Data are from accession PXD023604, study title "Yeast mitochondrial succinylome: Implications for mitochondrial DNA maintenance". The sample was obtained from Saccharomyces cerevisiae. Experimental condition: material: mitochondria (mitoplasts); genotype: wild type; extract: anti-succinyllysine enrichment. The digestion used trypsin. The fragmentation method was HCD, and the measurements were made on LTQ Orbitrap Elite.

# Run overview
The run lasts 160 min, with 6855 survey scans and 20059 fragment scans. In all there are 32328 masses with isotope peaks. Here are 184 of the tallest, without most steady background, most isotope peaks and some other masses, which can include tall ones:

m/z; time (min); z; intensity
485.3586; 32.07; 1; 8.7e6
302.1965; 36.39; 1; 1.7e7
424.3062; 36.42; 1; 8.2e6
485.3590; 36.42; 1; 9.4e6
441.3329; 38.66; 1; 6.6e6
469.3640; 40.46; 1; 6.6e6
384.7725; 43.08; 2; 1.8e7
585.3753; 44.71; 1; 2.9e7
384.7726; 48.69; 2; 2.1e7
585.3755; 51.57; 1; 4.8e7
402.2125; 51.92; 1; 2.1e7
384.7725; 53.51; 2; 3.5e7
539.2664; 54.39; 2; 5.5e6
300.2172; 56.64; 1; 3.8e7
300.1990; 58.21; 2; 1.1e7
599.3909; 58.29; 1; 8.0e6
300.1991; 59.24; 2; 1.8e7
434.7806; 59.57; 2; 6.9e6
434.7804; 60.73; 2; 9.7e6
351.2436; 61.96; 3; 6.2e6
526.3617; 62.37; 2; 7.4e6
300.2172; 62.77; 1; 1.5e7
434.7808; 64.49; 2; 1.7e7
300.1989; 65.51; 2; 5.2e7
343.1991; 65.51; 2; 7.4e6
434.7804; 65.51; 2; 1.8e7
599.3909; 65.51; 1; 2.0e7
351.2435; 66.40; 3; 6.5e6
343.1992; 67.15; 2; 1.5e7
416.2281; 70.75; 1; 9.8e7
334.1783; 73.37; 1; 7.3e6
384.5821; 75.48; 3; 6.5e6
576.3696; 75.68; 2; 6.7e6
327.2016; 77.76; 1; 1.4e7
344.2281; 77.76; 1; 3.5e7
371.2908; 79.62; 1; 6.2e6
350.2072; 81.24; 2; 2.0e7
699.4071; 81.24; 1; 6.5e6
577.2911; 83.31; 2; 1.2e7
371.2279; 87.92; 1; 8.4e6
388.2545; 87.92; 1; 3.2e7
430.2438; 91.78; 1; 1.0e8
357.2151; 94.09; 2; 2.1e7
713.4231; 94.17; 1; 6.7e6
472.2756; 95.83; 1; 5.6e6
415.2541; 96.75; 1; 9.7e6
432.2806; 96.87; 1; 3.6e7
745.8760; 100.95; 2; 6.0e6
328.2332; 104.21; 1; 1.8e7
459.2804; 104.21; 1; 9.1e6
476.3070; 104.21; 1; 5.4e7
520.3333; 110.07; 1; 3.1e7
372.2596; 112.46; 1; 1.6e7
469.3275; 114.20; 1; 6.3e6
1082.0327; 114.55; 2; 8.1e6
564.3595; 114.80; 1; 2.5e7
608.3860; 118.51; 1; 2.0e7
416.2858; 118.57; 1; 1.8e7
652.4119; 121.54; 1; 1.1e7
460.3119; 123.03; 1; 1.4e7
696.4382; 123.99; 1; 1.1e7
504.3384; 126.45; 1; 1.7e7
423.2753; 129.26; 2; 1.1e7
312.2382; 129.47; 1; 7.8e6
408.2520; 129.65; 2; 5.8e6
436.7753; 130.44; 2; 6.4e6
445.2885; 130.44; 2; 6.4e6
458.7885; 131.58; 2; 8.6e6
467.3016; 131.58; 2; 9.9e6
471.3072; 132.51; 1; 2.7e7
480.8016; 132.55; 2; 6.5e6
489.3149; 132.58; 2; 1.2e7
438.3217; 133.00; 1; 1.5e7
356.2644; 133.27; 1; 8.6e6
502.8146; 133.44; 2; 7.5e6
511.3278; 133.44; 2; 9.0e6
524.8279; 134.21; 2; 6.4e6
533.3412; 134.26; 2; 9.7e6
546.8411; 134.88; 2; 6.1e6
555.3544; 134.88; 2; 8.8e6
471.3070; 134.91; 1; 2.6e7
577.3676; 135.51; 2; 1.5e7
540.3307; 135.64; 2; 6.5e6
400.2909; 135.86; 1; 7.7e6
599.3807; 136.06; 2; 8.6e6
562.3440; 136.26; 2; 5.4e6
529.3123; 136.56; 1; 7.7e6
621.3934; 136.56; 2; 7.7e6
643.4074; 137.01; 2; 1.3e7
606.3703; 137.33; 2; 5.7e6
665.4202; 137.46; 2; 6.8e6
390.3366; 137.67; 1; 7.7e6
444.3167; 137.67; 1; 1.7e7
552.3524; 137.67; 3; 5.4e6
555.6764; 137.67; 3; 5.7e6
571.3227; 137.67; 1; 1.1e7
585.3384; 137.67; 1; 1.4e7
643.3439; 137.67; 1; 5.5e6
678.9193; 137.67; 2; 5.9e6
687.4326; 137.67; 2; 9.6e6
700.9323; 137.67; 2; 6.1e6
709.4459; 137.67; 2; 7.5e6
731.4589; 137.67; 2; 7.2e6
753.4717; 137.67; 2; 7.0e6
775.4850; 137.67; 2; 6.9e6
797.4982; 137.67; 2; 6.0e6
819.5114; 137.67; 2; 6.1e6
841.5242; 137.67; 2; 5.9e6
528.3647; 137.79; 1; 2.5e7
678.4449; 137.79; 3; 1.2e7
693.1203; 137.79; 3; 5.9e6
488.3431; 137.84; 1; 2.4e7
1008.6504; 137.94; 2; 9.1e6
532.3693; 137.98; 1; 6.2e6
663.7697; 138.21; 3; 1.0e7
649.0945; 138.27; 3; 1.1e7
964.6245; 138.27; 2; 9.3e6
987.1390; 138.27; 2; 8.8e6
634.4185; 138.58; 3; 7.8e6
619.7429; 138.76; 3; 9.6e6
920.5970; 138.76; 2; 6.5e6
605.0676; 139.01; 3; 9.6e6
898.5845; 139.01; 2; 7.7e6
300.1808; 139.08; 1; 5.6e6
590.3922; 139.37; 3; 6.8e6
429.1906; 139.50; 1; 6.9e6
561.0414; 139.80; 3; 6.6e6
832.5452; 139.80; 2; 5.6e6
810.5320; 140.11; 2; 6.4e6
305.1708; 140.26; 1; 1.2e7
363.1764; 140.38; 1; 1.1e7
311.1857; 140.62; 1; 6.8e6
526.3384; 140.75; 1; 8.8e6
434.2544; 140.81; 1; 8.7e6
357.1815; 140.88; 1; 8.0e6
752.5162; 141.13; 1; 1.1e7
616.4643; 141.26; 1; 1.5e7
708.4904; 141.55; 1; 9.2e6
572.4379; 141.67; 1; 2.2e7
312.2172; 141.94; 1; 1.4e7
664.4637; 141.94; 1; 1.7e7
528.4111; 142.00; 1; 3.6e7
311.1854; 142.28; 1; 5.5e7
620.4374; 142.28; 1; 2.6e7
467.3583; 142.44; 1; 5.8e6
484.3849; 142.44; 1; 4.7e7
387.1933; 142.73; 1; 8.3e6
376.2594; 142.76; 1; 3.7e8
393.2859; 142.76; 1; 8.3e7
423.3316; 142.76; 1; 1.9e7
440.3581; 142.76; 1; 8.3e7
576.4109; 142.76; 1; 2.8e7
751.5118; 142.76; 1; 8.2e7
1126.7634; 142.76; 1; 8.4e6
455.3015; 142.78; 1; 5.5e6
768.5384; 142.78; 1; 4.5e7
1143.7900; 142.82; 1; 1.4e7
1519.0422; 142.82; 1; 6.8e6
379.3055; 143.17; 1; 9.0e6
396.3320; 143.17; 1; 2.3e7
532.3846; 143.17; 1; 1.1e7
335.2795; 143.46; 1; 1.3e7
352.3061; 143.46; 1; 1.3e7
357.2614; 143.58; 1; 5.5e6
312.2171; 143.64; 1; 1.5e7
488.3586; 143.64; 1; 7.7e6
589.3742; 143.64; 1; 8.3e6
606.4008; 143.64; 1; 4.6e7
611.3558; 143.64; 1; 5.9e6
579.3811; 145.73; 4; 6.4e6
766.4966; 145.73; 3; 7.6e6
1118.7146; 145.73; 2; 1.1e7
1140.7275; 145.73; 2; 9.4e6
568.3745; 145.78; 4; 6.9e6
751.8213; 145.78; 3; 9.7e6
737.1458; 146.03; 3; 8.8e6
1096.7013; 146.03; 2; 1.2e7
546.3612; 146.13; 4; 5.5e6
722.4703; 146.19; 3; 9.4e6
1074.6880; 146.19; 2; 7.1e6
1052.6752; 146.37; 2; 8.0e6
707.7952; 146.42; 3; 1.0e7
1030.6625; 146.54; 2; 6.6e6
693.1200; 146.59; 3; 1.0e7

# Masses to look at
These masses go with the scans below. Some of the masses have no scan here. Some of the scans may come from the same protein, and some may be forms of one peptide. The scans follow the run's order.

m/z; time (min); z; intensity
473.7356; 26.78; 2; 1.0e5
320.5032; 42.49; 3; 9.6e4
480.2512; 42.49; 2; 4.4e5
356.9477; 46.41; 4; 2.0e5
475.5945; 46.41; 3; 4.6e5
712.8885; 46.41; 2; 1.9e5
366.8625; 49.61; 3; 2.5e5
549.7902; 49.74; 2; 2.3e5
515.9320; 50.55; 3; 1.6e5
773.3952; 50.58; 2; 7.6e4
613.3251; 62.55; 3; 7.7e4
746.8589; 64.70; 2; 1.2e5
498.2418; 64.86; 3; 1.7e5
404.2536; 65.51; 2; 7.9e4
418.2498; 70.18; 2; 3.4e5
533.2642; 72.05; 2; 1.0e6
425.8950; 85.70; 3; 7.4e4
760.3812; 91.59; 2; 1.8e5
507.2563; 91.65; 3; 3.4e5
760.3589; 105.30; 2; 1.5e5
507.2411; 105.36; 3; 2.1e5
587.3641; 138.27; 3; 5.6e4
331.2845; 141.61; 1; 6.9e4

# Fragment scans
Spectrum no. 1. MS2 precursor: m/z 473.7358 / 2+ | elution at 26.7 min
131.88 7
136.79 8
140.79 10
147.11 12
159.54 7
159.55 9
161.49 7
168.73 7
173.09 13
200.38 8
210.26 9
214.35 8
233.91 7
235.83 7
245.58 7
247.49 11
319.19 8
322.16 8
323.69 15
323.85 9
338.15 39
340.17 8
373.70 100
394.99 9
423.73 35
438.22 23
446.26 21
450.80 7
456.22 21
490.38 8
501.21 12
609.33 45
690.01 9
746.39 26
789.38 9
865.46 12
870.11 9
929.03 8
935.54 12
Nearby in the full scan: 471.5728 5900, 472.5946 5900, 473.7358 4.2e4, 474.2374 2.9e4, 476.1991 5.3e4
Peak assignments: 147.11 = y1; 173.09 = a2; 338.15 = b3; 373.70 = y5^2+; 438.22 = y6^2+; 446.26 = y3; 501.21 = b4; 609.33 = y4; 746.39 = y5
Top candidate: AEHYAK[Succinyl]K
Probability: 90%
Competing matches: AEHYAKK[Succinyl] (confidence 10%)
From: Acetyl-CoA hydrolase (ACH1, P32316)

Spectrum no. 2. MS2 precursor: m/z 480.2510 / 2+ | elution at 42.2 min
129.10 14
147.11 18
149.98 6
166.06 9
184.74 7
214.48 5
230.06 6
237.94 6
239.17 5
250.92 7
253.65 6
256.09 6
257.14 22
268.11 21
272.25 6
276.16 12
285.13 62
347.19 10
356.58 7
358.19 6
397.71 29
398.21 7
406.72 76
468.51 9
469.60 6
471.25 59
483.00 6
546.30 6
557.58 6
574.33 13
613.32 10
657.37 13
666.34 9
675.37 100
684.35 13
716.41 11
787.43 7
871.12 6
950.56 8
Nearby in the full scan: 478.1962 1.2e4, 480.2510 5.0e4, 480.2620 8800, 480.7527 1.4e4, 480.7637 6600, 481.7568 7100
Peak assignments: 129.10 = y1-H2O; 147.11 = y1; 257.14 = a2; 276.16 = y2; 285.13 = b2; 347.19 = y3; 358.19 = a3; 397.71 = y7-H2O^2+; 398.21 = y7-NH3^2+; 406.72 = y7^2+; 471.25 = precursor-H2O^2+; 574.33 = y5; 613.32 = b5; 657.37 = y6-H2O; 666.34 = b6-H2O; 675.37 = y6; 684.35 = b6
Top candidate: FHTNLAEK
Probability: 99%
From: Acetyl-CoA hydrolase (ACH1, P32316)

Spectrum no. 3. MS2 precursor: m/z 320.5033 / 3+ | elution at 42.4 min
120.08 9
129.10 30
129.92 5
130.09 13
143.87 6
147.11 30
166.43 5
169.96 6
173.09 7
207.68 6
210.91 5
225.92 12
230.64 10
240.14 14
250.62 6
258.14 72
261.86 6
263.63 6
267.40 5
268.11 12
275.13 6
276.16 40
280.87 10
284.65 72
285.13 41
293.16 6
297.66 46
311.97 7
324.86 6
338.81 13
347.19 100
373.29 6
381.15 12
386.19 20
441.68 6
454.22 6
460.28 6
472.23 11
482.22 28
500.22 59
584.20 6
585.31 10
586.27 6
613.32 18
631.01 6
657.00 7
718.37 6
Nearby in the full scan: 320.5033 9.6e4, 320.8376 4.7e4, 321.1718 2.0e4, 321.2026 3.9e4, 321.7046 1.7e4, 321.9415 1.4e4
Same neutral mass as scan 2, in a different charge state and at about the same time. Recurring here: scan 2's b2, b5, y1, y2 and y3.
Peak assignments: 120.08 = imm(F); 129.10 = y1-H2O; 130.09 = y1-NH3; 147.11 = y1; 230.64 = y4^2+; 250.62 = b4^2+; 258.14 = y2-H2O; 276.16 = y2; 285.13 = b2; 347.19 = y3; 386.19 = b3; 460.28 = y4; 472.23 = a4; 482.22 = b4-H2O; 500.22 = b4; 585.31 = a5; 613.32 = b5
Top candidate: FHTNLAEK
Probability: 99%
From: Acetyl-CoA hydrolase (ACH1, P32316)

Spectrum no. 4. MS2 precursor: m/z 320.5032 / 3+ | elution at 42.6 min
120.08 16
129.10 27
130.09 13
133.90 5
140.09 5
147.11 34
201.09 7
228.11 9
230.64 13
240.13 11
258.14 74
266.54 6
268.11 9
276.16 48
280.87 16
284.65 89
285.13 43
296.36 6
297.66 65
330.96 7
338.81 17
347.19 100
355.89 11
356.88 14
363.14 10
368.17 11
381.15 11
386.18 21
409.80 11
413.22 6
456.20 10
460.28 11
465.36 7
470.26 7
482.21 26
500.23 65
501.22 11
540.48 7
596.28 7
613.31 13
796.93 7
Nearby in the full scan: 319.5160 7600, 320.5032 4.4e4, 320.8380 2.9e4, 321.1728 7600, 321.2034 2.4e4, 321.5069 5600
The same precursor as scan 3 and at about the same time. Shared peaks include scan 3's b3, b4, b5, y1, y2, y3, y4 and y4^2+.
Peak assignments: 120.08 = imm(F); 129.10 = y1-H2O; 130.09 = y1-NH3; 147.11 = y1; 201.09 = AE internal; 230.64 = y4^2+; 258.14 = y2-H2O; 276.16 = y2; 285.13 = b2; 347.19 = y3; 368.17 = b3-H2O; 386.18 = b3; 460.28 = y4; 482.21 = b4-H2O; 500.23 = b4; 596.28 = b5-NH3; 613.31 = b5
Top candidate: FHTNLAEK
Probability: 99%
From: Acetyl-CoA hydrolase (ACH1, P32316)

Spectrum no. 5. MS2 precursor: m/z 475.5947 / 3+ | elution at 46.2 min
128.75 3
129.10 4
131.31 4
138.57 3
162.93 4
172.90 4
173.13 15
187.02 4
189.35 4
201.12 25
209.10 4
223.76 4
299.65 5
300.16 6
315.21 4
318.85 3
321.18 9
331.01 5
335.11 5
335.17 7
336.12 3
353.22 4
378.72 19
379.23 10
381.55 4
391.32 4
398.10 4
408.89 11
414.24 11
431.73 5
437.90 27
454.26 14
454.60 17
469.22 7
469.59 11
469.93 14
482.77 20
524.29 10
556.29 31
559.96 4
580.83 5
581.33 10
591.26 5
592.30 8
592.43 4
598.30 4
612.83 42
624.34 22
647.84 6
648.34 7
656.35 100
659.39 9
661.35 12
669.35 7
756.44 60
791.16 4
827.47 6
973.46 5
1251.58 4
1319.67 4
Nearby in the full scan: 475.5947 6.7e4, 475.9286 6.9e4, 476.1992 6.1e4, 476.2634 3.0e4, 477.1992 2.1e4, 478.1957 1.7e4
Peak assignments: 129.10 = y1-H2O; 173.13 = a2; 201.12 = b2; 209.10 = HA internal; 299.65 = b5^2+; 335.17 = b6^2+; 378.72 = y7^2+; 408.89 = y11^3+; 414.24 = y8^2+; 437.90 = y12^3+; 454.26 = precursor-CH4SO^3+; 454.60 = precursor-CH4SO^3+ 13C; 469.22 = IM[Oxidation]HA internal; 469.59 = precursor-H2O^3+; 469.93 = precursor-NH3^3+; 482.77 = y9^2+; 524.29 = y10-CH4SO^2+; 556.29 = y10^2+; 580.83 = y11-CH4SO^2+; 598.30 = b5; 612.83 = y11^2+; 624.34 = y12-CH4SO^2+; 647.84 = y12-NH3^2+; 648.34 = y12-NH3^2+ 13C; 656.35 = y12^2+; 659.39 = y6; 669.35 = b6; 756.44 = y7; 827.47 = y8
Top candidate: LSIM[Oxidation]HAPSARPTK
Probability: 99%
From: Acetyl-CoA hydrolase (ACH1, P32316)

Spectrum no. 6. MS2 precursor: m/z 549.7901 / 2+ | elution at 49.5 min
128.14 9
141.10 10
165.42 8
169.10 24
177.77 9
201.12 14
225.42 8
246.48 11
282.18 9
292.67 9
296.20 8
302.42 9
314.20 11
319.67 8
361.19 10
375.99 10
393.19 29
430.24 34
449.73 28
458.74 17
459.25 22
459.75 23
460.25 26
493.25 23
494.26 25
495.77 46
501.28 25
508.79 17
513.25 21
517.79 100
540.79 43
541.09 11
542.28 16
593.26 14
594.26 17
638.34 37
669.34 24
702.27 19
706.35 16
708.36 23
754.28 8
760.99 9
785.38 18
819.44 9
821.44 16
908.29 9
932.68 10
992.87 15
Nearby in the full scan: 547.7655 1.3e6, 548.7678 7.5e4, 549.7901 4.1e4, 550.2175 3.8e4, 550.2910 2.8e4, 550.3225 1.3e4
Compared with scan 5, this peptide measures about 326.20 Da lighter. The peaks in common include scan 5's b2 and b6. Shifted by that mass, divided by the ion's charge: that scan's y7 to 430.24 (y4 here), y8 to 501.28 (y5 here), y9^2+ to 319.67 (y6^2+ here), y10^2+ to 393.19 (y7^2+ here), y11^2+ to 449.73 (y8^2+ here).
Peak assignments: 201.12 = b2; 296.20 = b3-H2O; 314.20 = b3; 319.67 = y6^2+; 361.19 = y7-CH4SO^2+; 393.19 = y7^2+; 430.24 = y4; 449.73 = y8^2+; 493.25 = y9^2+; 501.28 = y5; 517.79 = precursor-CH4SO^2+; 540.79 = precursor-H2O^2+; 638.34 = y6; 669.34 = b6; 785.38 = y7
Top candidate: LSIM[Oxidation]HAPSAR
Probability: 99%
From: Acetyl-CoA hydrolase (ACH1, P32316)

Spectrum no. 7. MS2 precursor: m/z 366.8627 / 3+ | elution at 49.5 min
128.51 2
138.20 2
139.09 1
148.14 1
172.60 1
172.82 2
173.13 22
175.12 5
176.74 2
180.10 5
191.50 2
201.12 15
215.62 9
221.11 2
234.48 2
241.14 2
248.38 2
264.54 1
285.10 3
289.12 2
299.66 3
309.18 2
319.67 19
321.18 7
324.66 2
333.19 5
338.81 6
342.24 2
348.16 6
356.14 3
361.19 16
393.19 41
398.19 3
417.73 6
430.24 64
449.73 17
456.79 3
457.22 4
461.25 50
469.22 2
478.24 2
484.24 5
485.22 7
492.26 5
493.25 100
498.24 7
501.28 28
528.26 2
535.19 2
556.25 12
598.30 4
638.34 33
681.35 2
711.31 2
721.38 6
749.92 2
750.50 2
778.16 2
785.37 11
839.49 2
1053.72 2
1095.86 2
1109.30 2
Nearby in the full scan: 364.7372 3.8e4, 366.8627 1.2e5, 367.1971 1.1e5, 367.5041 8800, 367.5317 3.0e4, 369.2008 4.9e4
The same neutral mass as scan 6, at another charge and at about the same time. Shared peaks include that scan's y4, y5, y6, y6^2+, y7, y7^2+, y8^2+ and y9^2+.
Peak assignments: 173.13 = a2; 175.12 = y1; 201.12 = b2; 215.62 = y4^2+; 285.10 = M[Oxidation]H internal; 299.66 = b5^2+; 319.67 = y6^2+; 333.19 = y3; 348.16 = SIM[Oxidation] internal; 356.14 = M[Oxidation]HA internal; 361.19 = precursor-NH3^3+; 393.19 = y7^2+; 398.19 = IM[Oxidation]H internal; 417.73 = y8-CH4SO^2+; 430.24 = y4; 449.73 = y8^2+; 461.25 = y9-CH4SO^2+; 469.22 = IM[Oxidation]HA internal; 485.22 = SIM[Oxidation]H internal; 493.25 = y9^2+; 501.28 = y5; 598.30 = b5; 638.34 = y6; 721.38 = y7-CH4SO; 785.37 = y7
Top candidate: LSIM[Oxidation]HAPSAR
Probability: 99%
From: Acetyl-CoA hydrolase (ACH1, P32316)

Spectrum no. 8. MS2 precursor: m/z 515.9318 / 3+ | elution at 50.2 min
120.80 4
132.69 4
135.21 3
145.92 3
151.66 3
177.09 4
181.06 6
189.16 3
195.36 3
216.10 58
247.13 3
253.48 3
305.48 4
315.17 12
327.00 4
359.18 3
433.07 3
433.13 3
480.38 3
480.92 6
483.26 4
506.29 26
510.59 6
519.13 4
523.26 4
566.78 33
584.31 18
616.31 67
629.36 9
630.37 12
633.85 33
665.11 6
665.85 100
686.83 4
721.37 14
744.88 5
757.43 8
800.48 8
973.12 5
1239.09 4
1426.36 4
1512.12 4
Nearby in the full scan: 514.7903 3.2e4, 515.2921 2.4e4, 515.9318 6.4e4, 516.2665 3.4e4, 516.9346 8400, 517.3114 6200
Peak assignments: 216.10 = b2; 315.17 = b3; 483.26 = b5-H2O; 523.26 = y8^2+; 566.78 = y9^2+; 584.31 = y10-CH4SO^2+; 616.31 = y10^2+; 633.85 = y11-CH4SO^2+; 665.85 = y11^2+; 721.37 = y12-NH3^2+
Top candidate: SQVVSNNPEM[Oxidation]IRR
Probability: 90%
From: Acetyl-CoA hydrolase (ACH1, P32316)

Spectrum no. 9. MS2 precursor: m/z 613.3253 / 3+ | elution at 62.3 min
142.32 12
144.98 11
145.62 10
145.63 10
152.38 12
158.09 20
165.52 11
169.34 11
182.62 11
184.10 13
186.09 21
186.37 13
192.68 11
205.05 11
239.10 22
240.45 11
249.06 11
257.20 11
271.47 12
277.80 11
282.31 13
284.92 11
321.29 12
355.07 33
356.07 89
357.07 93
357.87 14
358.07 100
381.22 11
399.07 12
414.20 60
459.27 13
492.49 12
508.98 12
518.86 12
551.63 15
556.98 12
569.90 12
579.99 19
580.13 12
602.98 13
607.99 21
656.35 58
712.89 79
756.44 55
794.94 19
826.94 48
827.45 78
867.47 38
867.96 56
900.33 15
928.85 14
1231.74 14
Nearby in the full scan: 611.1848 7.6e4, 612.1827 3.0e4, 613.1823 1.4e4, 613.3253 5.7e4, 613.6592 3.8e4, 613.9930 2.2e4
Peak assignments: 158.09 = a2; 186.09 = b2; 414.20 = b3; 551.63 = y14^3+; 656.35 = y12^2+; 712.89 = y13^2+; 756.44 = y7; 826.94 = y14^2+; 827.45 = y14^2+ 13C
Top candidate: NAK[Succinyl]LSIM[Oxidation]HAPSARPTK
Probability: 90%
From: Acetyl-CoA hydrolase (ACH1, P32316)

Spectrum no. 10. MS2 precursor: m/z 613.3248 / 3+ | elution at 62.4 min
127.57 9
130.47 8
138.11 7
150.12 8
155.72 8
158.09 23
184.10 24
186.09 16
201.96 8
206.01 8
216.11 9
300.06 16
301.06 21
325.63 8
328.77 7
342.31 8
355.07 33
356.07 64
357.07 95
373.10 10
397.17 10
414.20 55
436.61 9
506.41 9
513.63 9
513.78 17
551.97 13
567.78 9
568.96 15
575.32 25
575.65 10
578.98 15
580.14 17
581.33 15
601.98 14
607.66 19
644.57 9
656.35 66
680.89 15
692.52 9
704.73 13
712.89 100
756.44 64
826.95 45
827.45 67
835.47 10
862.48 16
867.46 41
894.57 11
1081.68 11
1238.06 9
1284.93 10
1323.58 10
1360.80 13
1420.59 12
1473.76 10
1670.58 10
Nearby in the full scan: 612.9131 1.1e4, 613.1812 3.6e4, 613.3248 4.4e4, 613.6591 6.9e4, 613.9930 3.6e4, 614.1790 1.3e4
Same precursor as scan 9 and at about the same time. Recurring here: scan 9's b2, b3, y7, y12^2+, y13^2+ and y14^2+.
Peak assignments: 158.09 = a2; 186.09 = b2; 397.17 = b3-NH3; 414.20 = b3; 607.66 = precursor-NH3^3+; 656.35 = y12^2+; 680.89 = y13-CH4SO^2+; 712.89 = y13^2+; 756.44 = y7; 826.95 = y14^2+; 827.45 = y14^2+ 13C; 862.48 = y15^2+
Top candidate: NAK[Succinyl]LSIM[Oxidation]HAPSARPTK
Probability: 90%
From: Acetyl-CoA hydrolase (ACH1, P32316)

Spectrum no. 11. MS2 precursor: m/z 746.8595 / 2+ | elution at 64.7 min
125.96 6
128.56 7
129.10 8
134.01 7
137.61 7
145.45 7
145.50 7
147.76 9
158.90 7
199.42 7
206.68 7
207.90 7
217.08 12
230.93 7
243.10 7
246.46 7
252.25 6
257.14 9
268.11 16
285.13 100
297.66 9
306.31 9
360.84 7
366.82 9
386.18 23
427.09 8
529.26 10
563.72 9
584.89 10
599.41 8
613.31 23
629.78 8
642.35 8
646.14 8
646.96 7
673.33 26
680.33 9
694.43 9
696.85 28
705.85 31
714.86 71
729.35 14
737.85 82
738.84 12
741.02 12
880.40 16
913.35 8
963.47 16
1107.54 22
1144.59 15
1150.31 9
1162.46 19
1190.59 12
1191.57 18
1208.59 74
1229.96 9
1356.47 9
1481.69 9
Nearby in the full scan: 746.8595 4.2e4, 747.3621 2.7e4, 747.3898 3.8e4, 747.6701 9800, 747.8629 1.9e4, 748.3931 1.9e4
Relative to scan 3, the neutral mass is about 533.22 Da heavier. Shared peaks include that scan's b2, b3 and b5. Moved by the same mass: scan 3's y1 to 680.33 (y5 here), y3 to 880.40 (y7 here).
Peak assignments: 129.10 = y1-H2O; 257.14 = a2; 285.13 = b2; 386.18 = b3; 613.31 = b5; 673.33 = y11^2+; 680.33 = y5; 714.86 = precursor-CH4SO^2+; 737.85 = precursor-H2O^2+; 880.40 = y7; 1107.54 = y9; 1190.59 = y10-H2O; 1191.57 = y10-NH3; 1208.59 = y10
Top candidate: FHTNLAEK[Succinyl]GTM[Oxidation]K
Probability: 65%
Competing matches: FHTNLAEKGTM[Oxidation]K[Succinyl] (confidence 20%)
From: Acetyl-CoA hydrolase (ACH1, P32316)

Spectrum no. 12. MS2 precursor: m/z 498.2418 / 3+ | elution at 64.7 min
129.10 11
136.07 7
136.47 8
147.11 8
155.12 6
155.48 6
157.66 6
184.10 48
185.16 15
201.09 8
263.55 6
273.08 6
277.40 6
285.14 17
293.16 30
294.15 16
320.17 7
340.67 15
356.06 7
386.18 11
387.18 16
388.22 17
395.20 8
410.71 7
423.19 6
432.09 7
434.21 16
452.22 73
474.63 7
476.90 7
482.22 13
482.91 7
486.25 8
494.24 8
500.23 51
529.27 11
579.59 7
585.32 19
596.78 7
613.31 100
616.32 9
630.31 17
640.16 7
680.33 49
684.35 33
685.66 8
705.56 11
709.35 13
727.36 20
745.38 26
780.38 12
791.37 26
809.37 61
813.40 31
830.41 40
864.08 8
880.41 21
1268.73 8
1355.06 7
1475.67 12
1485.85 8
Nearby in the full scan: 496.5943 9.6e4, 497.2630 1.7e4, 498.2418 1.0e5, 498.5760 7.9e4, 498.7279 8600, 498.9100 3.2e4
Compared with scan 3, the neutral mass is about 533.22 Da heavier. Shared peaks include scan 3's b2, b3, b4, b5 and y1. Moved by the same mass: scan 3's y2 to 809.37 (y6 here), y3 to 880.41 (y7 here).
Peak assignments: 129.10 = y1-H2O; 147.11 = y1; 201.09 = AE internal; 285.14 = b2; 294.15 = y2; 340.67 = y5^2+; 386.18 = b3; 388.22 = y4-CH4SO; 395.20 = y3; 434.21 = y4-H2O; 452.22 = y4; 482.22 = b4-H2O; 500.23 = b4; 585.32 = a5; 613.31 = b5; 680.33 = y5; 684.35 = b6; 745.38 = y6-CH4SO; 791.37 = y6-H2O; 809.37 = y6; 813.40 = b7; 880.41 = y7
Top candidate: FHTNLAEK[Succinyl]GTM[Oxidation]K
Probability: 99%
From: Acetyl-CoA hydrolase (ACH1, P32316)

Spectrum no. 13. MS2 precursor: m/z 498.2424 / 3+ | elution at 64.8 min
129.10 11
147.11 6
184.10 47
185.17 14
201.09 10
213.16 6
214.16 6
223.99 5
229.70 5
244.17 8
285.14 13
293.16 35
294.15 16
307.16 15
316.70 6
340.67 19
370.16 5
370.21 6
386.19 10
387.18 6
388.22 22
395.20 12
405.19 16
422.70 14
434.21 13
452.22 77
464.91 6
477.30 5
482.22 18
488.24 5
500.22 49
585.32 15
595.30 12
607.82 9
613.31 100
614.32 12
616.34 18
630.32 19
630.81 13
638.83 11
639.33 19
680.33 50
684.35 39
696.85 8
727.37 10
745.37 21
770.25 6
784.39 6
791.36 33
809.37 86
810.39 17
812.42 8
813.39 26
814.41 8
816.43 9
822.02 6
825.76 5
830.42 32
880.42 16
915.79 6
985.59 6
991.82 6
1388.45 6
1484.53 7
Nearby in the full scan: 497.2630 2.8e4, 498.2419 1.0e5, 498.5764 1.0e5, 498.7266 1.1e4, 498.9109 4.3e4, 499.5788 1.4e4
Same precursor as scan 12 and at about the same time. The peaks in common include scan 12's y1, y2, y3, y4, y5, y5^2+, y6 and y7.
Peak assignments: 129.10 = y1-H2O; 147.11 = y1; 201.09 = AE internal; 285.14 = b2; 294.15 = y2; 307.16 = b5^2+; 340.67 = y5^2+; 386.19 = b3; 388.22 = y4-CH4SO; 395.20 = y3; 405.19 = y6^2+; 434.21 = y4-H2O; 452.22 = y4; 482.22 = b4-H2O; 488.24 = y8-H2O^2+; 500.22 = b4; 585.32 = a5; 595.30 = b5-H2O; 613.31 = b5; 680.33 = y5; 684.35 = b6; 791.36 = y6-H2O; 809.37 = y6; 813.39 = b7; 880.42 = y7
Top candidate: FHTNLAEK[Succinyl]GTM[Oxidation]K
Probability: 99%
From: Acetyl-CoA hydrolase (ACH1, P32316)

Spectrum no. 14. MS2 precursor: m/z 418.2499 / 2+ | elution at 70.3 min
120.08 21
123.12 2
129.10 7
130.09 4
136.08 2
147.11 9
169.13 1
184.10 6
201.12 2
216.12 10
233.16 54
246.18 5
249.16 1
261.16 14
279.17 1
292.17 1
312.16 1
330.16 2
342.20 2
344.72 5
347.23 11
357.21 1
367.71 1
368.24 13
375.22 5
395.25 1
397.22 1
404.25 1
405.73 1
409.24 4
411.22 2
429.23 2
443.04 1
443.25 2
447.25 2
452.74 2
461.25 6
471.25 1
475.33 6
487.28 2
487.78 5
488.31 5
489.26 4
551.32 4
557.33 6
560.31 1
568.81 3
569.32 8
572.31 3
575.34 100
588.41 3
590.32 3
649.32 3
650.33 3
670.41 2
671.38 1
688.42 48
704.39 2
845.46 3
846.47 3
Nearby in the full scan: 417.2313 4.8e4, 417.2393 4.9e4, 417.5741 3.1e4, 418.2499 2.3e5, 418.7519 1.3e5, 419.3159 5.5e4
Peak assignments: 120.08 = imm(F); 129.10 = y1-H2O; 130.09 = y1-NH3; 147.11 = y1; 201.12 = LS internal; 233.16 = a2; 261.16 = b2; 279.17 = y5-H2O^2+; 342.20 = LLD internal; 344.72 = y6^2+; 347.23 = y3; 409.24 = precursor-H2O^2+; 429.23 = LDLS internal; 557.33 = y5-H2O; 575.34 = y5; 670.41 = y6-H2O; 671.38 = b6-H2O; 688.42 = y6
Top candidate: FLLDLSK
Probability: 50%
From: U4/U6 small nuclear ribonucleoprotein PRP3 (PRP3, Q03338), if the peptide is right

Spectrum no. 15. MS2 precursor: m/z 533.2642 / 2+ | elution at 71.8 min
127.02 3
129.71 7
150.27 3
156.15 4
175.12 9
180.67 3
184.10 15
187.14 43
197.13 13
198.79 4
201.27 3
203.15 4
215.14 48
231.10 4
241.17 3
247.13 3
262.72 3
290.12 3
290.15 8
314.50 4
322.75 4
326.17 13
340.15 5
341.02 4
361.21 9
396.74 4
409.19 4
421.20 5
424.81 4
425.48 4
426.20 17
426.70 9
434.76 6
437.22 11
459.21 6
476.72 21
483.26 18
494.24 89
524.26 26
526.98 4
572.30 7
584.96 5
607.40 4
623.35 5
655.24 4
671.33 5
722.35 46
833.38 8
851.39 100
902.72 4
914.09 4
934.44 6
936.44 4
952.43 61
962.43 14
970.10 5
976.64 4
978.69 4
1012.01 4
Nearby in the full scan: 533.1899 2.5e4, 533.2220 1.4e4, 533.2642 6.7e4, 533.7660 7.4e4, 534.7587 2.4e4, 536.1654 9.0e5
Peak assignments: 175.12 = y1; 187.14 = a2; 197.13 = b2-H2O; 215.14 = b2; 231.10 = TE internal; 290.15 = y2; 326.17 = b3-H2O; 426.20 = y6^2+; 437.22 = y3; 476.72 = y7^2+; 494.24 = y4; 524.26 = precursor-H2O^2+; 572.30 = b4; 722.35 = y5; 833.38 = y6-H2O; 851.39 = y6; 952.43 = y7
Top candidate: LTEK[Succinyl]GFDR
Probability: 99%
From: Acetyl-CoA hydrolase (ACH1, P32316)

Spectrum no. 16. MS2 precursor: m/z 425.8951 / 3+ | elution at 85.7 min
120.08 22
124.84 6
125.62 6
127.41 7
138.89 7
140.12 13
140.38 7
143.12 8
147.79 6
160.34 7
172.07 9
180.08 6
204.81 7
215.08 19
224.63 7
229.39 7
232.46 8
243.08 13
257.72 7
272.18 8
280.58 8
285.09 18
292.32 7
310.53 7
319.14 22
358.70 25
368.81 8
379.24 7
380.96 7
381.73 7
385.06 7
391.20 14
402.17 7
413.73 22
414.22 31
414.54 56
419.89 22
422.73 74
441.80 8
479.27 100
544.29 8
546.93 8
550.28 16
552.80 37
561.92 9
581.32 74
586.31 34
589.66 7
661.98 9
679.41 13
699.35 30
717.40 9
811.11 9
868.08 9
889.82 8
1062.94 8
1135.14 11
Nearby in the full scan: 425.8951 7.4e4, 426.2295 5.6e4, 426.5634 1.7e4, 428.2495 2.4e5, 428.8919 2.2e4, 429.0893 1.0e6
Peak assignments: no ion series assigned
Top candidate: unknown

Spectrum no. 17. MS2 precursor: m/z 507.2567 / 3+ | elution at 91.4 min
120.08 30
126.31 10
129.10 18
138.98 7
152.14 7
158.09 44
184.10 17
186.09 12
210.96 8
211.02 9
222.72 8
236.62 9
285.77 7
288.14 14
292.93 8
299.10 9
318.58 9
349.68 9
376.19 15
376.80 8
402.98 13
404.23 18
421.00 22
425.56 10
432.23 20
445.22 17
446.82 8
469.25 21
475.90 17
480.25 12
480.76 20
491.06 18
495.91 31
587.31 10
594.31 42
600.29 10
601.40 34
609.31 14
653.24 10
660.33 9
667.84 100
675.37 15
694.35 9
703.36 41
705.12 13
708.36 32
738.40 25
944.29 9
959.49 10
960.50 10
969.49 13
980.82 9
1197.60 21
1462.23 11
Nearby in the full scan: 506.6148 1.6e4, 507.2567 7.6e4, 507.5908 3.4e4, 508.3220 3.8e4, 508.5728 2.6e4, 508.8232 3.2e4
Peak assignments: 120.08 = imm(F); 129.10 = y1-H2O; 158.09 = a2; 186.09 = b2; 480.25 = y8^2+; 594.31 = y9^2+; 667.84 = y10^2+; 675.37 = y6; 694.35 = y11-H2O^2+; 703.36 = y11^2+; 959.49 = y8
Top candidate: NAFK[Succinyl]FHTNLAEK
Probability: 90%
From: Acetyl-CoA hydrolase (ACH1, P32316)

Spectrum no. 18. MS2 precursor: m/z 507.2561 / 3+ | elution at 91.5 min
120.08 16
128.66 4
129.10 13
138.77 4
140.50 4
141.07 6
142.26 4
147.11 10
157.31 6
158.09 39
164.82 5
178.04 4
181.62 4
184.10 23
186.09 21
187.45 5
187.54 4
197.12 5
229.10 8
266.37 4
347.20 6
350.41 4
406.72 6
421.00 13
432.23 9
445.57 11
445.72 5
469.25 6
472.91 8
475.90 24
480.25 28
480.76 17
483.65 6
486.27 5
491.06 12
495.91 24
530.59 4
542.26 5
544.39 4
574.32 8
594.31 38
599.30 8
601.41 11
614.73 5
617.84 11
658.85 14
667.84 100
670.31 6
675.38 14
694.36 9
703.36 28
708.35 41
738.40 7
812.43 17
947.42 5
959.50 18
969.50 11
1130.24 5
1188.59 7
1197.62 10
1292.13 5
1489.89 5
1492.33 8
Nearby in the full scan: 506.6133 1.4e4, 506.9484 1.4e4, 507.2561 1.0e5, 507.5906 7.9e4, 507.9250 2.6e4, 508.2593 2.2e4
Same precursor as scan 17 and at about the same time. The peaks in common include scan 17's b2, y6, y8, y8^2+, y9^2+, y10^2+ and y11^2+.
Peak assignments: 120.08 = imm(F); 129.10 = y1-H2O; 147.11 = y1; 158.09 = a2; 186.09 = b2; 347.20 = y3; 406.72 = y7^2+; 469.25 = y11^3+; 480.25 = y8^2+; 574.32 = y5; 594.31 = y9^2+; 658.85 = y10-H2O^2+; 667.84 = y10^2+; 675.38 = y6; 694.36 = y11-H2O^2+; 703.36 = y11^2+; 812.43 = y7; 959.50 = y8
Top candidate: NAFK[Succinyl]FHTNLAEK
Probability: 99%
From: Acetyl-CoA hydrolase (ACH1, P32316)

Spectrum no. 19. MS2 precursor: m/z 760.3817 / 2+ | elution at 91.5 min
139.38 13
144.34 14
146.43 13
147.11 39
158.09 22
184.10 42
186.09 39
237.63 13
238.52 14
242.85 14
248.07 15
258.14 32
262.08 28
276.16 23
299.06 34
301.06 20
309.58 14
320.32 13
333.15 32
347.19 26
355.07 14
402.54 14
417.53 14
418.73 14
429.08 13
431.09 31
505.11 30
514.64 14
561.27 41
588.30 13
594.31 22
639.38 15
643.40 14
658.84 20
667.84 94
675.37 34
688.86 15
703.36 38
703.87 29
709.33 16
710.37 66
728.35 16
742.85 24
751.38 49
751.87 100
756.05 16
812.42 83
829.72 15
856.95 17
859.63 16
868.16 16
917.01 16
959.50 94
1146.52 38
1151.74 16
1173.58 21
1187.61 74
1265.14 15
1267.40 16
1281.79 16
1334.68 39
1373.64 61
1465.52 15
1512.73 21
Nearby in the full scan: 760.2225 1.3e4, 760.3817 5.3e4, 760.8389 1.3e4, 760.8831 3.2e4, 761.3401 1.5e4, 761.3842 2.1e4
The same neutral mass as scan 17, in a different charge state and at about the same time. The peaks in common include that scan's b2, y6, y8, y9^2+, y10^2+ and y11^2+.
Peak assignments: 147.11 = y1; 158.09 = a2; 186.09 = b2; 258.14 = y2-H2O; 276.16 = y2; 333.15 = b3; 347.19 = y3; 561.27 = b4; 594.31 = y9^2+; 658.84 = y10-H2O^2+; 667.84 = y10^2+; 675.37 = y6; 703.36 = y11^2+; 751.38 = precursor-H2O^2+; 751.87 = precursor-NH3^2+; 812.42 = y7; 959.50 = y8; 1173.58 = b9; 1187.61 = y9; 1334.68 = y10; 1373.64 = b11
Top candidate: NAFK[Succinyl]FHTNLAEK
Probability: 99%
From: Acetyl-CoA hydrolase (ACH1, P32316)

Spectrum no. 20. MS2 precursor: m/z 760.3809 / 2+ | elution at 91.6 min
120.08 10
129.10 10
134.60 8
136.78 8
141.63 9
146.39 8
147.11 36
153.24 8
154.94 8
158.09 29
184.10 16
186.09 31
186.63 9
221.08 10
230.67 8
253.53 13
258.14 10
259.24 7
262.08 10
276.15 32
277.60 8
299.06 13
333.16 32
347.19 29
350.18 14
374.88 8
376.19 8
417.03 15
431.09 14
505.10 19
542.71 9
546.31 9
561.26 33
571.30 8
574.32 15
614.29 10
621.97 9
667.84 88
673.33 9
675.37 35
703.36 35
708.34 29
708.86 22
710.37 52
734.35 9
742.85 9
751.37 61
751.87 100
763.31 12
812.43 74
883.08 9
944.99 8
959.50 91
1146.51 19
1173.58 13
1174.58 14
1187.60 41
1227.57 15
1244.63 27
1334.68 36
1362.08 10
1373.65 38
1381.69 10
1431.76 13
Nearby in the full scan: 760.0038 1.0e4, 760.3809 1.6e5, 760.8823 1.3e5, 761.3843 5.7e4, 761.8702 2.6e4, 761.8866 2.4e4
Same neutral mass as scan 18, in a different charge state and at about the same time. The peaks in common include scan 18's y1, y3, y5, y6, y7, y8, y10^2+ and y11^2+.
Peak assignments: 120.08 = imm(F); 129.10 = y1-H2O; 147.11 = y1; 158.09 = a2; 186.09 = b2; 258.14 = y2-H2O; 276.15 = y2; 333.16 = b3; 347.19 = y3; 376.19 = FK[Succinyl] internal; 561.26 = b4; 574.32 = y5; 614.29 = b10-NH3^2+; 667.84 = y10^2+; 675.37 = y6; 703.36 = y11^2+; 708.34 = b5; 751.37 = precursor-H2O^2+; 751.87 = precursor-NH3^2+; 812.43 = y7; 959.50 = y8; 1173.58 = b9; 1174.58 = b9 13C; 1187.60 = y9; 1227.57 = b10-NH3; 1334.68 = y10; 1373.65 = b11
Top candidate: NAFK[Succinyl]FHTNLAEK
Probability: 99%
From: Acetyl-CoA hydrolase (ACH1, P32316)

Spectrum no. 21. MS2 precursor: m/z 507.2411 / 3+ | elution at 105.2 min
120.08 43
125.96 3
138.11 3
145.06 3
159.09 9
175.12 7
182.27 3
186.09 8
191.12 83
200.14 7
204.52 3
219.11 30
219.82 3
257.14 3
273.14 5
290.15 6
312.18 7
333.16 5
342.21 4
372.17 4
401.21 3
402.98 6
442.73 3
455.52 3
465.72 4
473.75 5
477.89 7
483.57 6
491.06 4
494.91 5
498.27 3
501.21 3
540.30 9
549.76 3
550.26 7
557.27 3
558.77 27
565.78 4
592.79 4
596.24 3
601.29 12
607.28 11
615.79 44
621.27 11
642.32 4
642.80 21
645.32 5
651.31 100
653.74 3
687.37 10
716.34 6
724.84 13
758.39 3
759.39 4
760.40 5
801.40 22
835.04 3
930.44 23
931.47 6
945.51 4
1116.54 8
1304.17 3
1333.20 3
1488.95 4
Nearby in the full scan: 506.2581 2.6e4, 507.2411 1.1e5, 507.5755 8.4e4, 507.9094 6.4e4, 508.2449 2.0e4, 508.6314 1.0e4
Peak assignments: 120.08 = imm(F); 159.09 = imm(W); 175.12 = y1; 186.09 = AN internal; 191.12 = a2; 219.11 = b2; 290.15 = b3; 312.18 = y2; 333.16 = FAN internal; 372.17 = ANW internal; 401.21 = y5^2+; 465.72 = y6^2+; 501.21 = ANWE internal; 540.30 = y3; 549.76 = y7-H2O^2+; 550.26 = y7-NH3^2+; 558.77 = y7^2+; 607.28 = y8-NH3^2+; 615.79 = y8^2+; 642.80 = y9-NH3^2+; 651.31 = y9^2+; 687.37 = y4; 716.34 = y10-NH3^2+; 724.84 = y10^2+; 801.40 = y5; 930.44 = y6
Top candidate: AFANWENFK[Succinyl]HR
Probability: 99%
From: Acetyl-CoA hydrolase (ACH1, P32316)

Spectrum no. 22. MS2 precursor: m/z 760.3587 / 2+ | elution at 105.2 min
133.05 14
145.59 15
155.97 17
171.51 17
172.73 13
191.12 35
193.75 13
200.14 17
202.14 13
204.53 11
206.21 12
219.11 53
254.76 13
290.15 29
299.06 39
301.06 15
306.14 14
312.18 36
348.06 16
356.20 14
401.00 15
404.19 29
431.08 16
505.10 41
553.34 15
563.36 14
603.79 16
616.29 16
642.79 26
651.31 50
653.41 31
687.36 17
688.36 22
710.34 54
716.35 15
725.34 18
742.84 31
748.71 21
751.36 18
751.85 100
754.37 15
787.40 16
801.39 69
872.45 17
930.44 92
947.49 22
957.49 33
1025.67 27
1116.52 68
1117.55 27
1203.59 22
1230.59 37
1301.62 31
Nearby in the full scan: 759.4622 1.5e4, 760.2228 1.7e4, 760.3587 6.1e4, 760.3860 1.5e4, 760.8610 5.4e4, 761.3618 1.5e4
The same neutral mass as scan 21, at another charge and at about the same time. The peaks in common include scan 21's b2, b3, y2, y4, y5, y6 and y9^2+.
Peak assignments: 191.12 = a2; 219.11 = b2; 290.15 = b3; 312.18 = y2; 404.19 = b4; 642.79 = y9-NH3^2+; 651.31 = y9^2+; 687.36 = y4; 751.36 = precursor-H2O^2+; 751.85 = precursor-NH3^2+; 801.39 = y5; 930.44 = y6; 1116.52 = y7; 1301.62 = y9
Top candidate: AFANWENFK[Succinyl]HR
Probability: 99%
From: Acetyl-CoA hydrolase (ACH1, P32316)

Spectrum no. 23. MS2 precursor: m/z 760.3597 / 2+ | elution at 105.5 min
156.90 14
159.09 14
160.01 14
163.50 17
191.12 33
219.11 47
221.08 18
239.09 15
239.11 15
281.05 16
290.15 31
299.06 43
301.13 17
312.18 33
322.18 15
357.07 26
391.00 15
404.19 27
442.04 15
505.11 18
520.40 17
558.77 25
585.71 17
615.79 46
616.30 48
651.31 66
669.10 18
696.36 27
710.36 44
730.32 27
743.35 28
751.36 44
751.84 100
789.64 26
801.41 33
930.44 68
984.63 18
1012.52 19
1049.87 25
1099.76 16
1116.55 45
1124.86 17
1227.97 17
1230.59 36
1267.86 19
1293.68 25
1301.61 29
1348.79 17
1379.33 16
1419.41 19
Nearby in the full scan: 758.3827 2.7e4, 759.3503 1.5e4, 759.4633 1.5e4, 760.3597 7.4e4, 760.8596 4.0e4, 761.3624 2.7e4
Same precursor as scan 22 and at about the same time. Recurring here: that scan's b2, b3, b4, y2, y5, y6, y9 and y9^2+.
Peak assignments: 159.09 = imm(W); 191.12 = a2; 219.11 = b2; 290.15 = b3; 301.13 = NW internal; 312.18 = y2; 404.19 = b4; 558.77 = y7^2+; 615.79 = y8^2+; 616.30 = y8^2+ 13C; 651.31 = y9^2+; 751.36 = precursor-H2O^2+; 751.84 = precursor-NH3^2+; 801.41 = y5; 930.44 = y6; 1301.61 = y9
Top candidate: AFANWENFK[Succinyl]HR
Probability: 98%
From: Acetyl-CoA hydrolase (ACH1, P32316)

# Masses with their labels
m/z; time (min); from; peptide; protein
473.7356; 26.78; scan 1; AEHYAK[Succinyl]K (site uncertain); ACH1
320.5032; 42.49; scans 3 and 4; FHTNLAEK; ACH1
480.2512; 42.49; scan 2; FHTNLAEK; ACH1
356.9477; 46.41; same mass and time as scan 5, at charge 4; LSIM[Oxidation]HAPSARPTK; ACH1
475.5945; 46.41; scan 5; LSIM[Oxidation]HAPSARPTK; ACH1
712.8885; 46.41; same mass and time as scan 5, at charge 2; LSIM[Oxidation]HAPSARPTK; ACH1
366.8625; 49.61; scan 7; LSIM[Oxidation]HAPSAR; ACH1
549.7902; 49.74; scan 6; LSIM[Oxidation]HAPSAR; ACH1
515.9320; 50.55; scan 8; SQVVSNNPEM[Oxidation]IRR; ACH1
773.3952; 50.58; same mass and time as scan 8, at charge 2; SQVVSNNPEM[Oxidation]IRR; ACH1
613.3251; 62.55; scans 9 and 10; NAK[Succinyl]LSIM[Oxidation]HAPSARPTK; ACH1
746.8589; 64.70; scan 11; FHTNLAEK[Succinyl]GTM[Oxidation]K (site uncertain); ACH1
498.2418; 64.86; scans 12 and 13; FHTNLAEK[Succinyl]GTM[Oxidation]K; ACH1
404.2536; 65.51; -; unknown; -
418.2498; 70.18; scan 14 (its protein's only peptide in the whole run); FLLDLSK (only a guess); PRP3, if the peptide is right (rests on one peptide)
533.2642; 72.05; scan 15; LTEK[Succinyl]GFDR; ACH1
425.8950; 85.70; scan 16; unknown; -
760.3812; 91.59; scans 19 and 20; NAFK[Succinyl]FHTNLAEK; ACH1
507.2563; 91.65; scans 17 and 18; NAFK[Succinyl]FHTNLAEK; ACH1
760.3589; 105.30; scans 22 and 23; AFANWENFK[Succinyl]HR; ACH1
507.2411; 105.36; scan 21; AFANWENFK[Succinyl]HR; ACH1
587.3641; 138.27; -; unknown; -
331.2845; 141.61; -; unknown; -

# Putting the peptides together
- Scans 1, 2, 3, 4, 5, 6, 7, 8, 9, 10, 11, 12, 13, 15, 17, 18, 19, 20, 21, 22 and 23: 10 peptides of Acetyl-CoA hydrolase (ACH1, P32316). These scans cover residues 327-345, 350-362, 403-418, 485-491 and 503-518 of its 526 residues.